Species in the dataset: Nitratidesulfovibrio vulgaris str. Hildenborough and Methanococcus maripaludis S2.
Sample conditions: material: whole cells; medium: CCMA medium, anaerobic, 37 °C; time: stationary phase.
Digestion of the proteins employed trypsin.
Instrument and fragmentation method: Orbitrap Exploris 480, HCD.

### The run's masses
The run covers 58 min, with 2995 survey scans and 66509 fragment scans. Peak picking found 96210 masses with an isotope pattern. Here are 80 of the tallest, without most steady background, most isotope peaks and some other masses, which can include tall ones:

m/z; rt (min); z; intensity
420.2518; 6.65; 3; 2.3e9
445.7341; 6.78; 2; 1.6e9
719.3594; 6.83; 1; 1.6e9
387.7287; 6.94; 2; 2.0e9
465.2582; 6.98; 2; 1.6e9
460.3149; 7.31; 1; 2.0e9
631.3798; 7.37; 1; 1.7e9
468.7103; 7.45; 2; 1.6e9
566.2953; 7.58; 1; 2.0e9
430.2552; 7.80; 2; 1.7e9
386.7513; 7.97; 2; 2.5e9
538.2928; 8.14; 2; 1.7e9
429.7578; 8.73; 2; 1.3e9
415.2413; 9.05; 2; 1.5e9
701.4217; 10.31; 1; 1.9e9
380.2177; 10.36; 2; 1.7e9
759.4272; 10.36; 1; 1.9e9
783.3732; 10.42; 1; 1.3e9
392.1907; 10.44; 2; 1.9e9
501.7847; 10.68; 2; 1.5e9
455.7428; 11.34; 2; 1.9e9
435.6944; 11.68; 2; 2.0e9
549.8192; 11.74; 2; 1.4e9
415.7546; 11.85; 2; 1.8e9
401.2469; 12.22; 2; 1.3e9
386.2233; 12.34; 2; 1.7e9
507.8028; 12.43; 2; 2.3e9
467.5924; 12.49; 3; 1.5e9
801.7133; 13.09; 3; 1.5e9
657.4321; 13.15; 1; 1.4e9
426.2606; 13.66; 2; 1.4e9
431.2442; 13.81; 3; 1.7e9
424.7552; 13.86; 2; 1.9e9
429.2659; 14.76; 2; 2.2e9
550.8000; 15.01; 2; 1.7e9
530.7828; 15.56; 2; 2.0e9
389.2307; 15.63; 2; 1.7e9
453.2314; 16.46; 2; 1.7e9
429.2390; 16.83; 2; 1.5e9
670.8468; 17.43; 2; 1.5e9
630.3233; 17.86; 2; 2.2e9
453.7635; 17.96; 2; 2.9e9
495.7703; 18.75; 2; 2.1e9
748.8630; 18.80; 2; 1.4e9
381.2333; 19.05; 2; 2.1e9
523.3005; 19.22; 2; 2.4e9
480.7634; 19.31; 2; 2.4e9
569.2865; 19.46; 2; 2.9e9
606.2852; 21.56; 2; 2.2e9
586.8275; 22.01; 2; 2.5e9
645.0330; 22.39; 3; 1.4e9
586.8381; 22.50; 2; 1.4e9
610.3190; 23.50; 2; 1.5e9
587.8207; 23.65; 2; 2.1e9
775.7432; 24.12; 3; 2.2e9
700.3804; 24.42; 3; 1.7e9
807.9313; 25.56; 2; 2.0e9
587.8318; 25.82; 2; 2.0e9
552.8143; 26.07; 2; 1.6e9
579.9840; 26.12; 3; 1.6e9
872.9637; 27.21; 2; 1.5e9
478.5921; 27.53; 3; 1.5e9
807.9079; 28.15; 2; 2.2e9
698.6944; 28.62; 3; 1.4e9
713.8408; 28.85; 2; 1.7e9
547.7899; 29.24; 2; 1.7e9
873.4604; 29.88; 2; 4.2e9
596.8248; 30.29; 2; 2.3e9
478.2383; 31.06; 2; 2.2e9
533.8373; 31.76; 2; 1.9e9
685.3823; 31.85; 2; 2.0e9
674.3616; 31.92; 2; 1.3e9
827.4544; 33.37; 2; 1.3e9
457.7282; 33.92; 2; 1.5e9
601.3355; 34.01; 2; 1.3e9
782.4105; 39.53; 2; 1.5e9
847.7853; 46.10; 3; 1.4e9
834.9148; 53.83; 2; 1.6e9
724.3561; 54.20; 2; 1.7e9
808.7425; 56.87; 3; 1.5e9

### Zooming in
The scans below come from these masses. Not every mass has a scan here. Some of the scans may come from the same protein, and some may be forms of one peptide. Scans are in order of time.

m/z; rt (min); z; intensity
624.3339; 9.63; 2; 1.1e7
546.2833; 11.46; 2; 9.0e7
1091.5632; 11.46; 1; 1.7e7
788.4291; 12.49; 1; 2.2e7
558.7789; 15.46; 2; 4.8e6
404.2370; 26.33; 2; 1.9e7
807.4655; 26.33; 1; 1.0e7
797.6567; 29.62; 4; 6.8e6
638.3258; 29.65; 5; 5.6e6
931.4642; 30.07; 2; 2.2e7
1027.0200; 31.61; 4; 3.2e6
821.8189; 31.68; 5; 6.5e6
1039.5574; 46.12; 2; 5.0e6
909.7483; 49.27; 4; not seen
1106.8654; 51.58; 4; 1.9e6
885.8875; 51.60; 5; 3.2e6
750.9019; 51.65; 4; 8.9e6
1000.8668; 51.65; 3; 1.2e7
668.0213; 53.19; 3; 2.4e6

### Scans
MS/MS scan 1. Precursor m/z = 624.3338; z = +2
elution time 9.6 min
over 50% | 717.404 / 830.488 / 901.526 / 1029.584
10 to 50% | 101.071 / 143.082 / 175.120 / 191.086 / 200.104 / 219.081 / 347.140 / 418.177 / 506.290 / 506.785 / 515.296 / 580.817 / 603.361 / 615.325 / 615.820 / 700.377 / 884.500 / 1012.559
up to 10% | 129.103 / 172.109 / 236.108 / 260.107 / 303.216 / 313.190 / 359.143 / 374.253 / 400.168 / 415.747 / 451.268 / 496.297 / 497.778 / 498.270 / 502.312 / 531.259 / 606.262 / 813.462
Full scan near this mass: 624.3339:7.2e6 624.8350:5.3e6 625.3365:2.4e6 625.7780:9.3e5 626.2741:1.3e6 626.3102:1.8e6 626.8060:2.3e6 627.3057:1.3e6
Peaks accounted for:
101.071 → immonium Q
172.109 → int(QA-CO)
175.120 → y1
191.086 → a2
200.104 → int(QA)
219.081 → b2
260.107 → int(MQ)
303.216 → y2
313.190 → int(QAL)
347.140 → b3
374.253 → y3
400.168 → b4-H2O
415.747 → y7++
418.177 → b4
451.268 → y8++
502.312 → y4
506.290 → y9-H2O++
506.785 → y9-NH3++
515.296 → y9++
531.259 → b5
580.817 → y10++
603.361 → y5
615.325 → precursor-H2O++
615.820 → precursor-NH3++
700.377 → y6-NH3
717.404 → y6
813.462 → y7-NH3
830.488 → y7
884.500 → y8-NH3
901.526 → y8
1012.559 → y9-NH3
1029.584 → y9
Potential peptides:
  SMQALNTQAKR (prob. 0.99)
From: Glutamine synthetase, type III (glnN, Q72CM5, Nitratidesulfovibrio vulgaris)

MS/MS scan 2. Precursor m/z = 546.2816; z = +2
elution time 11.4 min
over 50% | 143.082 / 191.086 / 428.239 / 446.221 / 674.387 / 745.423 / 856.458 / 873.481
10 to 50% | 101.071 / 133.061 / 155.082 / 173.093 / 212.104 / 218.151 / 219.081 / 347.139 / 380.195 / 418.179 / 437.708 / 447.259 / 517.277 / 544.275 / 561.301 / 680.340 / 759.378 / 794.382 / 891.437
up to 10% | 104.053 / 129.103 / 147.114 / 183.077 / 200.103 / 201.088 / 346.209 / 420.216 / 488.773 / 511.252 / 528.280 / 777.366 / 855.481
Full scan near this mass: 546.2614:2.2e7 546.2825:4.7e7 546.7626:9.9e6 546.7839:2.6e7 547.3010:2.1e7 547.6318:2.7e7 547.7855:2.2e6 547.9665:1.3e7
Relative to scan 1, the neutral mass is about 156.10 Da lighter. Recurring here: scan 1's b2, b3 and b4. Shifted by that mass: that scan's y2 to 147.114 (y1 here), y3 to 218.151 (y2 here), y4 to 346.209 (y3 here), y5 to 447.259 (y4 here), y6 to 561.301 (y5 here).
Peaks accounted for:
101.071 → immonium Q
104.053 → immonium M
129.103 → y1-H2O
147.114 → y1
191.086 → a2
200.103 → int(QA)
218.151 → y2
219.081 → b2
346.209 → y3
347.139 → b3
418.179 → b4
428.239 → y8-H2O++
447.259 → y4
544.275 → y5-NH3
561.301 → y5
674.387 → y6
745.423 → y7
856.458 → y8-NH3
873.481 → y8
Potential peptides:
  SMQALNTQAK (prob. 0.99)
From: Glutamine synthetase, type III (glnN, Q72CM5, Nitratidesulfovibrio vulgaris)
Probably co-isolated: EAPNYRVEN, 2+, precursor 546.26. Ions: y1 133.061, b2 201.088, y4 517.277, y5 680.340, y6 794.382, y7 891.437

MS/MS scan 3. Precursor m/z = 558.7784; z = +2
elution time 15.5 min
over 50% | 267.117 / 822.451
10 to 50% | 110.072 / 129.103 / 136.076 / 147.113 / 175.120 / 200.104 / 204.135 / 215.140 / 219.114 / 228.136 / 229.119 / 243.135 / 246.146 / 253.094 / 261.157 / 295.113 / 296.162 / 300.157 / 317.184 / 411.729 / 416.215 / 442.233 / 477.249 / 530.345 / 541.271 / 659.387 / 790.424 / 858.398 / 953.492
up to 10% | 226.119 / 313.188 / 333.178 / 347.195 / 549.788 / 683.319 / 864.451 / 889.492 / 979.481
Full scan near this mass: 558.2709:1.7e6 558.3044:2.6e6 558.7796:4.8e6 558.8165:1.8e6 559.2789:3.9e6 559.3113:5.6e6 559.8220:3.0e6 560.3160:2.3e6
Peaks accounted for:
110.072 → immonium H
129.103 → y1-H2O
147.113 → y1
204.135 → y2
253.094 → b2
416.215 → y4
683.319 → b6-H2O
864.451 → y8
979.481 → y9
Potential peptides:
  HDSFLTPDGK (prob. 0.85)
From: Glutamine synthetase, type III (glnN, Q72CM5, Nitratidesulfovibrio vulgaris)
Probably co-isolated: YMYELNKR, 2+, precursor 558.78. Ions: y1 175.120, b2 295.113, y4 530.345, y5 659.387, y6 822.451, y7 953.492

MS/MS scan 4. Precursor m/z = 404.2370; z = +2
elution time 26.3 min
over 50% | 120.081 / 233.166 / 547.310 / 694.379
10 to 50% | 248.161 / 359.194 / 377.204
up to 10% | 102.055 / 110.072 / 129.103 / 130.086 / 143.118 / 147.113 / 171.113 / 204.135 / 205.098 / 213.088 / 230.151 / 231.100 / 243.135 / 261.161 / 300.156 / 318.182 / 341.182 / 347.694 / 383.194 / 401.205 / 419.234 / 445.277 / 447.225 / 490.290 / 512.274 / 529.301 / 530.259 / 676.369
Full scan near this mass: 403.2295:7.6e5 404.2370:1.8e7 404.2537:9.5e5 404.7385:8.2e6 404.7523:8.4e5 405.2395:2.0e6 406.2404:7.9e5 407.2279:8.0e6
Peaks accounted for:
102.055 → immonium E
120.081 → immonium F
129.103 → y1-H2O
130.086 → y1-NH3
143.118 → int(GI-CO)
147.113 → y1
171.113 → int(GI)
205.098 → int(FG)
213.088 → int(ET-H2O)
230.151 → y2-H2O
231.100 → int(ET)
233.166 → a2
243.135 → int(IE)
248.161 → y2
261.161 → b2
300.156 → int(GIE)
318.182 → b3
347.694 → y6++
359.194 → y3-H2O
377.204 → y3
401.205 → int(GIET)
447.225 → int(FGIE)
490.290 → y4
529.301 → y5-H2O
547.310 → y5
676.369 → y6-H2O
694.379 → y6
Potential peptides:
  LFGIETK (prob. 0.99)
From: Glutamine synthetase, type III (glnN, Q72CM5, Nitratidesulfovibrio vulgaris)

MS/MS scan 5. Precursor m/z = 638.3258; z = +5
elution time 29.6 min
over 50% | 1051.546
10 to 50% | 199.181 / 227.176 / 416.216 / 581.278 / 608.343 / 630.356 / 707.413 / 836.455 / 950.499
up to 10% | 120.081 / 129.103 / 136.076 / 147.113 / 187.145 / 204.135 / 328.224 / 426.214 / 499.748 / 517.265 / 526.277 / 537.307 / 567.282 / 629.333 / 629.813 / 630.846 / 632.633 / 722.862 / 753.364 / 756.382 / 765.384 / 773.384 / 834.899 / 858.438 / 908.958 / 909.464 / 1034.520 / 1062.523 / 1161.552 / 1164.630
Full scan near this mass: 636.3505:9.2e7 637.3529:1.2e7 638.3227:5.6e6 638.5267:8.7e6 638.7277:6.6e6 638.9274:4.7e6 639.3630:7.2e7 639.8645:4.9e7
Against scan 3, this peptide measures about 2071.05 Da heavier. The peaks in common include scan 3's y1, y2 and y4.
Peaks accounted for:
120.081 → immonium F
129.103 → y1-H2O
136.076 → immonium Y
147.113 → y1
204.135 → y2
416.216 → y4
426.214 → b8++
499.748 → b9++
517.265 → y5
581.278 → b10++
629.813 → b11++
722.862 → y13++
756.382 → b14-H2O++
765.384 → b14++
773.384 → y14++
858.438 → y16++
908.958 → y17++
909.464 → y17++ isotope
1161.552 → b10
Potential peptides:
  GATHFTHVFYPLTGLTAEKHDSFLTPDGK (prob. 0.99)
From: Glutamine synthetase, type III (glnN, Q72CM5, Nitratidesulfovibrio vulgaris)

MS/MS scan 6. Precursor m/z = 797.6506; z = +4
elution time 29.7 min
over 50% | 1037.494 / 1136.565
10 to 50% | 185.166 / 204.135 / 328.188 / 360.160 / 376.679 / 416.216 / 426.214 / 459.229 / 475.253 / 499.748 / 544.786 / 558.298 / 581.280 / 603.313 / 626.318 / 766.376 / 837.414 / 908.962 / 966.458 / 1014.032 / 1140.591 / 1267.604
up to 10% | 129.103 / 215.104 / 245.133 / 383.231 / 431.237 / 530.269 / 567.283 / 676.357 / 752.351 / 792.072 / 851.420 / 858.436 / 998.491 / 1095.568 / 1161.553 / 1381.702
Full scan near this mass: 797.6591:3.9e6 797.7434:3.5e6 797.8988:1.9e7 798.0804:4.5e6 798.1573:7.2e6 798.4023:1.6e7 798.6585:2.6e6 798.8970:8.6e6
The same neutral mass as scan 5, in a different charge state and at about the same time. The peaks in common include that scan's b8++, b9++, b10, b10++, y2, y4, y16++ and y17++.
Peaks accounted for:
129.103 → y1-H2O
204.135 → y2
376.679 → b7++
416.216 → y4
426.214 → b8++
499.748 → b9++
581.280 → b10++
676.357 → y19+++
752.351 → b7
851.420 → b8
858.436 → y16++
908.962 → y17++
998.491 → b9
1014.032 → y19++
1095.568 → y20++
1161.553 → b10
Potential peptides:
  GATHFTHVFYPLTGLTAEKHDSFLTPDGK (prob. 0.90)
From: Glutamine synthetase, type III (glnN, Q72CM5, Nitratidesulfovibrio vulgaris)

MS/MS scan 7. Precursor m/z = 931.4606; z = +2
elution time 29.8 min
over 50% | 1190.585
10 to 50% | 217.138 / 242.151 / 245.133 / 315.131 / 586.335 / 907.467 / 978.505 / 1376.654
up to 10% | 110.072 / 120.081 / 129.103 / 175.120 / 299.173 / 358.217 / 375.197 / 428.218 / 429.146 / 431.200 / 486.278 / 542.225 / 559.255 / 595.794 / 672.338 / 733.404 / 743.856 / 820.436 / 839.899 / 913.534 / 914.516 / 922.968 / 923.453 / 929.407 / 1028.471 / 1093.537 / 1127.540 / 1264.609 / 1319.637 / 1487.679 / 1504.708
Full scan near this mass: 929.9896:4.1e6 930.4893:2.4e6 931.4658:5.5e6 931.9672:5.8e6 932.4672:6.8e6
Peaks accounted for:
120.081 → immonium F
175.120 → y1
217.138 → a2
242.151 → int(IQ)
245.133 → b2
299.173 → int(IQG)
315.131 → int(QGE)
358.217 → b3
428.218 → int(IQGE)
486.278 → b4
586.335 → y6
595.794 → y12++
672.338 → b6
733.404 → y7
743.856 → y15-H2O++
820.436 → y8
907.467 → y9
978.505 → y10
1093.537 → y11
1190.585 → y12
1319.637 → y13
1376.654 → y14
1487.679 → y15-NH3
1504.708 → y15
Potential peptides:
  MLIQGEPDASSFPSGGLR (prob. 0.99)
From: Glutamine synthetase, type III (glnN, Q72CM5, Nitratidesulfovibrio vulgaris)

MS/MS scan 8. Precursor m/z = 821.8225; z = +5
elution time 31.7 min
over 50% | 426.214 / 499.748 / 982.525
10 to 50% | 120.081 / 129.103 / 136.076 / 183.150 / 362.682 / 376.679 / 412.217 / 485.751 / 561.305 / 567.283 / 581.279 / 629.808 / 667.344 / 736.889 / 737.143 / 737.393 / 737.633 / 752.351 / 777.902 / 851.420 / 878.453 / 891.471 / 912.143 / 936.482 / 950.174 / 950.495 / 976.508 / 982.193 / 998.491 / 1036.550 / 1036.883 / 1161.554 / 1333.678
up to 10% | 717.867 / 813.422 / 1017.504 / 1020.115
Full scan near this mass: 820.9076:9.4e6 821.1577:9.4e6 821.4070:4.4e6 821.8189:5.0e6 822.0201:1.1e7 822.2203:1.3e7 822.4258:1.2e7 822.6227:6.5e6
Relative to scan 5, the neutral mass is about 917.48 Da heavier. Shared peaks include that scan's b8++, b9++, b10, b10++ and b11++. Moved by the same mass: scan 5's y4 to 1333.678 (y14 here).
Peaks accounted for:
120.081 → immonium F
129.103 → y1-H2O
136.076 → immonium Y
376.679 → b7++
426.214 → b8++
499.748 → b9++
561.305 → y12++
567.283 → y5
581.279 → b10++
629.808 → b11++
667.344 → y14++
717.867 → y15++
752.351 → b7
851.420 → b8
878.453 → y26+++
891.471 → y18++
936.482 → y10
998.491 → b9
1017.504 → y20++
1161.554 → b10
1333.678 → y14
Potential peptides:
  GATHFTHVFYPLTGLTAEKHDSFLTPDGKGGALAEFSGK (prob. 0.90)
From: Glutamine synthetase, type III (glnN, Q72CM5, Nitratidesulfovibrio vulgaris)

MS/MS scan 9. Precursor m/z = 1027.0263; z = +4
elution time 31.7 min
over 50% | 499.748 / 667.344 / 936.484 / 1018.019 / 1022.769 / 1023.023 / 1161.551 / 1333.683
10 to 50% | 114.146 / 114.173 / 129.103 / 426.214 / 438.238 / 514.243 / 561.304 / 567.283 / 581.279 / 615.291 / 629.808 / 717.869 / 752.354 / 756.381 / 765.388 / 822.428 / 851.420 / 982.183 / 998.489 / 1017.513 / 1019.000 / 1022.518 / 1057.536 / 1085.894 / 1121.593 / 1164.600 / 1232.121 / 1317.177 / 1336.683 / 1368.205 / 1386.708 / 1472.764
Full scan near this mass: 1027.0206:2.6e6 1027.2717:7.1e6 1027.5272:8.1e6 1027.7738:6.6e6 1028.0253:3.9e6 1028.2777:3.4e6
The same neutral mass as scan 8, in a different charge state and at about the same time. Shared peaks include that scan's b11++, y5, y10, y12++, y14, y14++, y15++ and y20++.
Peaks accounted for:
129.103 → y1-H2O
426.214 → b8++
438.238 → y4
499.748 → b9++
514.243 → b5
561.304 → y12++
567.283 → y5
581.279 → b10++
615.291 → b6
629.808 → b11++
667.344 → y14++
717.869 → y15++
752.354 → b7
756.381 → b14-H2O++
765.388 → b14++
851.420 → b8
936.484 → y10
982.183 → y29+++
998.489 → b9
1017.513 → y20++
1018.019 → y20++ isotope
1022.518 → precursor-H2O++++
1022.769 → precursor-NH3++++
1023.023 → precursor-NH3++++ isotope
1121.593 → y12
1161.551 → b10
1232.121 → y24++
1317.177 → y26++
1333.683 → y14
1386.708 → b25++
1472.764 → y29++
Potential peptides:
  GATHFTHVFYPLTGLTAEKHDSFLTPDGKGGALAEFSGK (prob. 0.90)
From: Glutamine synthetase, type III (glnN, Q72CM5, Nitratidesulfovibrio vulgaris)

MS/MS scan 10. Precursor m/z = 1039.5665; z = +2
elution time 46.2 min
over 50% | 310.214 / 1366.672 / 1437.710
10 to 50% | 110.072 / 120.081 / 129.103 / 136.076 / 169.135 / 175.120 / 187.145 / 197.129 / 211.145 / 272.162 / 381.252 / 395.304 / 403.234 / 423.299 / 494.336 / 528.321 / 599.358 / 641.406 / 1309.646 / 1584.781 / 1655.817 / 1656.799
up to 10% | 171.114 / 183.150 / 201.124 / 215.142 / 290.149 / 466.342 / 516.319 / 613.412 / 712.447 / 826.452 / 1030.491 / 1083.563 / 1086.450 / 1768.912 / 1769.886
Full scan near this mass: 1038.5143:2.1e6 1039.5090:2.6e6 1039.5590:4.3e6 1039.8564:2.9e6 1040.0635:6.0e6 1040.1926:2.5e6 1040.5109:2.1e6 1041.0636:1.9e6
Peaks accounted for:
120.081 → immonium F
136.076 → immonium Y
169.135 → int(PV-CO)
175.120 → y1
183.150 → a2
197.129 → int(PV)
211.145 → b2
290.149 → y2
310.214 → b3
381.252 → int(PVIA)
395.304 → a4
403.234 → y3
423.299 → b4
466.342 → a5
494.336 → b5
516.319 → y4
528.321 → int(PVIAF)
599.358 → int(PVIAFA)
613.412 → a6
641.406 → b6
712.447 → b7
826.452 → y6
1083.563 → y8
1309.646 → y10
1366.672 → y11
1437.710 → y12
1584.781 → y13
1655.817 → y14
1768.912 → y15
Potential peptides:
  LPVIAFAGPEQEYFLIDR (prob. 0.90)
From: Glutamine synthetase, type III (glnN, Q72CM5, Nitratidesulfovibrio vulgaris)

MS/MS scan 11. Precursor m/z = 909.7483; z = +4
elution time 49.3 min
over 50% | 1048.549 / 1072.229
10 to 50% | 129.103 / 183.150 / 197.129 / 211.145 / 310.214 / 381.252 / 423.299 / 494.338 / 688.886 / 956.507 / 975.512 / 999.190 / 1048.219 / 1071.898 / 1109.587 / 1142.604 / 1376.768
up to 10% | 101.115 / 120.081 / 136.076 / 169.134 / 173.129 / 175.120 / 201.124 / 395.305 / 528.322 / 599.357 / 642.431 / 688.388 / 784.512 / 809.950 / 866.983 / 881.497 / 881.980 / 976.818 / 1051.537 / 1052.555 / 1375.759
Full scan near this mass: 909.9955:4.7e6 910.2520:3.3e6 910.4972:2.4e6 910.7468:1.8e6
Relative to scan 10, this peptide measures about 1557.85 Da heavier. The peaks in common include scan 10's b2, b3, b4, b5 and y1.
Peaks accounted for:
120.081 → immonium F
136.076 → immonium Y
169.134 → int(PV-CO)
175.120 → y1
183.150 → a2
197.129 → int(PV)
211.145 → b2
310.214 → b3
381.252 → int(PVIA)
395.305 → a4
423.299 → b4
494.338 → b5
528.322 → int(PVIAF)
599.357 → int(PVIAFA)
642.431 → y6
866.983 → y15++
956.507 → y24+++
975.512 → y25+++
999.190 → y26+++
1048.219 → y27+++
1048.549 → y27+++ isotope
1071.898 → y28+++
1072.229 → y28+++ isotope
1109.587 → y29+++
1142.604 → y30+++
Potential peptides:
  LPVIAFAGPEQEYFLIDRNFAFSRPDLLIAGR (prob. 0.90)
From: Glutamine synthetase, type III (glnN, Q72CM5, Nitratidesulfovibrio vulgaris)

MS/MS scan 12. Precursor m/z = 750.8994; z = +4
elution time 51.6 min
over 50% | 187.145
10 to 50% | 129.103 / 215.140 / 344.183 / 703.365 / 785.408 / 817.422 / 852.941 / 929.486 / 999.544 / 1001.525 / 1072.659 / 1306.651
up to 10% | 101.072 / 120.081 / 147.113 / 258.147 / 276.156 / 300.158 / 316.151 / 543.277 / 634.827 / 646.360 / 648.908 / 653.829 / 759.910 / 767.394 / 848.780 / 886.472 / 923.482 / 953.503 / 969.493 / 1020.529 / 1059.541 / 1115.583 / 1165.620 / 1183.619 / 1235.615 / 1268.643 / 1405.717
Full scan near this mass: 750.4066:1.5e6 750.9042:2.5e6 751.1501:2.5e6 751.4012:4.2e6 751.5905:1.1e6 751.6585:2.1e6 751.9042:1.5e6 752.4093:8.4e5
Peaks accounted for:
129.103 → y1-H2O
147.113 → y1
187.145 → a2
215.140 → b2
258.147 → y2-H2O
276.156 → y2
300.158 → int(ELG)
344.183 → b3
646.360 → y5
653.829 → y11++
703.365 → y12++
759.910 → y13++
817.422 → y14++
848.780 → y23+++
852.941 → y15++
886.472 → y24+++
929.486 → y25+++
999.544 → b9
1001.525 → y18++
1020.529 → y8
1115.583 → y20++
1165.620 → b11-H2O
1183.619 → b11
1235.615 → y10
1306.651 → y11
1405.717 → y12
Potential peptides:
  TIELGEKLDPSIADIVANTMKDWAIEK (prob. 0.99)
From: Glutamine synthetase, type III (glnN, Q72CM5, Nitratidesulfovibrio vulgaris)

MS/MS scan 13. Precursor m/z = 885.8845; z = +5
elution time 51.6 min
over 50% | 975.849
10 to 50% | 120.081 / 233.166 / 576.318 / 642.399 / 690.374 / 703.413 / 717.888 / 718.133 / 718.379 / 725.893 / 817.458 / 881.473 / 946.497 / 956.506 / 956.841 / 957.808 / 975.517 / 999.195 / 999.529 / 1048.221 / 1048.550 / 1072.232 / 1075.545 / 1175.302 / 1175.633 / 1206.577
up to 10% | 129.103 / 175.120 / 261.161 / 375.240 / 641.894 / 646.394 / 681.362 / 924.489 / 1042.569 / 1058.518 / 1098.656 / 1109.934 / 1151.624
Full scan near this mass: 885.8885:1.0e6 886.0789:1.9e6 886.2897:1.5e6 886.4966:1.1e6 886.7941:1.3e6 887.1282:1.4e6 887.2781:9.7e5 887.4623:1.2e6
Peaks accounted for:
120.081 → immonium F
175.120 → y1
233.166 → a2
261.161 → b2
641.894 → b12++
881.473 → y22+++
924.489 → y23+++
956.841 → y24+++
975.849 → y25+++
999.529 → y26+++
1048.550 → y27+++
1072.232 → y28+++
1098.656 → b10
1109.934 → y29+++
1175.302 → y31+++
1175.633 → y31+++ isotope
Potential peptides:
  LFGIETKLPVIAFAGPEQEYFLIDRN[Deamidated]FAFSRPDLLIAGR (prob. 0.15)
  LFGIETKLPVIAFAGPEQEYFLIDRNFAFSRPDLLIAGR as its M+1 isotope (prob. 0.10)
  LFGIETKLPVIAFAGPEQ[Deamidated]EYFLIDRNFAFSRPDLLIAGR (prob. 0.10)
From: Glutamine synthetase, type III (glnN, Q72CM5, Nitratidesulfovibrio vulgaris), if the peptide is right

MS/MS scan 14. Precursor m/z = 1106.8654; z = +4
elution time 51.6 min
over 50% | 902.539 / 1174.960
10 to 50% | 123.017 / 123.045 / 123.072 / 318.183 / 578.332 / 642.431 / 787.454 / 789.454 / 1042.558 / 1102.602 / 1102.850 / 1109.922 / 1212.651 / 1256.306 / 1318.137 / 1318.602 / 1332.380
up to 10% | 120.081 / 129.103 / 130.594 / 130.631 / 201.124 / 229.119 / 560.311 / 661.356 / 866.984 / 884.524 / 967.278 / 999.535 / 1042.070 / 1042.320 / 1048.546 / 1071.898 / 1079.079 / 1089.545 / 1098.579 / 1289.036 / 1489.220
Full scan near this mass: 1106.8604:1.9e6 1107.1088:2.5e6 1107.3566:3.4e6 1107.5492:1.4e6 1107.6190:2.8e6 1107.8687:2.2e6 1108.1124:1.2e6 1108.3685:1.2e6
Relative to scan 11, this peptide measures about 788.47 Da heavier. Recurring here: that scan's y6, y15++ and y28+++.
Peaks accounted for:
120.081 → immonium F
201.124 → int(ID-CO)
229.119 → int(ID)
318.183 → b3
560.311 → b5
578.332 → y15+++
642.431 → y6
661.356 → b6
789.454 → b7
866.984 → y15++
884.524 → b8-H2O
902.539 → b8
1071.898 → y28+++
1102.602 → b20++
1109.922 → b29+++
1174.960 → y31+++
1212.651 → y32+++
1289.036 → y34+++
Potential peptides:
  LFGIETKLPVIAFAGPEQEYFLIDRNFAFSRPDLLIAGR (prob. 0.90)
From: Glutamine synthetase, type III (glnN, Q72CM5, Nitratidesulfovibrio vulgaris)

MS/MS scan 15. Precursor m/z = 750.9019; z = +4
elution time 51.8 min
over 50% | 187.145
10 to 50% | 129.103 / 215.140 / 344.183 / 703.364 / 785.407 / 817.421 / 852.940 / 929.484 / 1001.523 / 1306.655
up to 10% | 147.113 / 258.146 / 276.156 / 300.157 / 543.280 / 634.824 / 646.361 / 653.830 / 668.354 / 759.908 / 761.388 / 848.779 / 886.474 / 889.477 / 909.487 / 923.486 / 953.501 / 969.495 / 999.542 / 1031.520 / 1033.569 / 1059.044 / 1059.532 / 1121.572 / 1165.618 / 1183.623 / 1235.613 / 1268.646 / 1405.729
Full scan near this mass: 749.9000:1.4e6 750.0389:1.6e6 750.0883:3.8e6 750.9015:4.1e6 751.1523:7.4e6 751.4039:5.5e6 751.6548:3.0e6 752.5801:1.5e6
The same precursor as scan 12 and at about the same time. Shared peaks include that scan's y12++, y13++, y14++, y15++, y18++, y23+++, y24+++ and y25+++.
Peaks accounted for:
129.103 → y1-H2O
147.113 → y1
187.145 → a2
215.140 → b2
258.146 → y2-H2O
276.156 → y2
300.157 → int(ELG)
344.183 → b3
646.361 → y5
653.830 → y11++
703.364 → y12++
759.908 → y13++
761.388 → y6
817.421 → y14++
848.779 → y23+++
852.940 → y15++
886.474 → y24+++
889.477 → y7
909.487 → y16++
929.484 → y25+++
999.542 → b9
1001.523 → y18++
1059.044 → y19++
1121.572 → y9
1165.618 → b11-H2O
1183.623 → b11
1235.613 → y10
1306.655 → y11
1405.729 → y12
Potential peptides:
  TIELGEKLDPSIADIVANTMKDWAIEK (prob. 0.99)
From: Glutamine synthetase, type III (glnN, Q72CM5, Nitratidesulfovibrio vulgaris)

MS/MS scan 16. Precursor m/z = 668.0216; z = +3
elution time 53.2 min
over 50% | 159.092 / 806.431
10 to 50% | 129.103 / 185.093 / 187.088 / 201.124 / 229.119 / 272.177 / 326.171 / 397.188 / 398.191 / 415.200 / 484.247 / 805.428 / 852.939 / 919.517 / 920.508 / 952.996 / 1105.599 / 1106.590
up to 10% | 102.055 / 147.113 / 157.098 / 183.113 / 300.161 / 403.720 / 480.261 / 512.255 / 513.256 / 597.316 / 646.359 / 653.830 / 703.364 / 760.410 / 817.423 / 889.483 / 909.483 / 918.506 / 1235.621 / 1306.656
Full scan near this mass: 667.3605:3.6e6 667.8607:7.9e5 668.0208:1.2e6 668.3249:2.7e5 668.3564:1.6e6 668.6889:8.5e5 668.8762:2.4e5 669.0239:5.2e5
Compared with scan 12, the neutral mass is about 998.53 Da lighter. Shared peaks include that scan's y1, y5, y10, y11, y11++, y12++, y14++ and y15++. Shifted by that mass: that scan's b11 to 185.093 (b2 here).
Peaks accounted for:
102.055 → immonium E
129.103 → y1-H2O
147.113 → y1
157.098 → a2
159.092 → immonium W
185.093 → b2
484.247 → b5
646.359 → y5
653.830 → y11++
703.364 → y12++
817.423 → y14++
852.939 → y15++
889.483 → y7
909.483 → y16++
952.996 → y17++
1235.621 → y10
1306.656 → y11
Potential peptides:
  PSIADIVANTMKDWAIEK (prob. 0.99)
From: Glutamine synthetase, type III (glnN, Q72CM5, Nitratidesulfovibrio vulgaris)

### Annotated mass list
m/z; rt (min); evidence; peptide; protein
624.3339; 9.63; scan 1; SMQALNTQAKR; glnN
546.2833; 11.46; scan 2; SMQALNTQAK; glnN
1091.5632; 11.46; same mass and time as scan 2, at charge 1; SMQALNTQAK; glnN
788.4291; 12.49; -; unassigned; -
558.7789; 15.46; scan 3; HDSFLTPDGK; glnN
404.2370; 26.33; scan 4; LFGIETK; glnN
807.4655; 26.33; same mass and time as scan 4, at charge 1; LFGIETK; glnN
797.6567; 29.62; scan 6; GATHFTHVFYPLTGLTAEKHDSFLTPDGK; glnN
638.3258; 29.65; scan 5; GATHFTHVFYPLTGLTAEKHDSFLTPDGK; glnN
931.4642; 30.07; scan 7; MLIQGEPDASSFPSGGLR; glnN
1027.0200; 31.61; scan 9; GATHFTHVFYPLTGLTAEKHDSFLTPDGKGGALAEFSGK; glnN
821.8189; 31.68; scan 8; GATHFTHVFYPLTGLTAEKHDSFLTPDGKGGALAEFSGK; glnN
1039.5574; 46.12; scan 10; LPVIAFAGPEQEYFLIDR; glnN
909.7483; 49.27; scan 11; LPVIAFAGPEQEYFLIDRNFAFSRPDLLIAGR; glnN
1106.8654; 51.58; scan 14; LFGIETKLPVIAFAGPEQEYFLIDRNFAFSRPDLLIAGR; glnN
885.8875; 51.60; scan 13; LFGIETKLPVIAFAGPEQEYFLIDRN[Deamidated]FAFSRPDLLIAGR (only a guess); glnN, if the peptide is right
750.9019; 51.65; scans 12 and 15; TIELGEKLDPSIADIVANTMKDWAIEK; glnN
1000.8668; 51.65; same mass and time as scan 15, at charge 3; TIELGEKLDPSIADIVANTMKDWAIEK; glnN
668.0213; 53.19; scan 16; PSIADIVANTMKDWAIEK; glnN

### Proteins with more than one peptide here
- Scans 1, 2, 3, 4, 5, 6, 7, 8, 9, 10, 11, 12, 14, 15 and 16: 12 peptides of Glutamine synthetase, type III (glnN, Q72CM5, Nitratidesulfovibrio vulgaris). These scans cover residues 60-143, 194-204 and 208-246 of its 726 residues. Scan 13 may belong here too.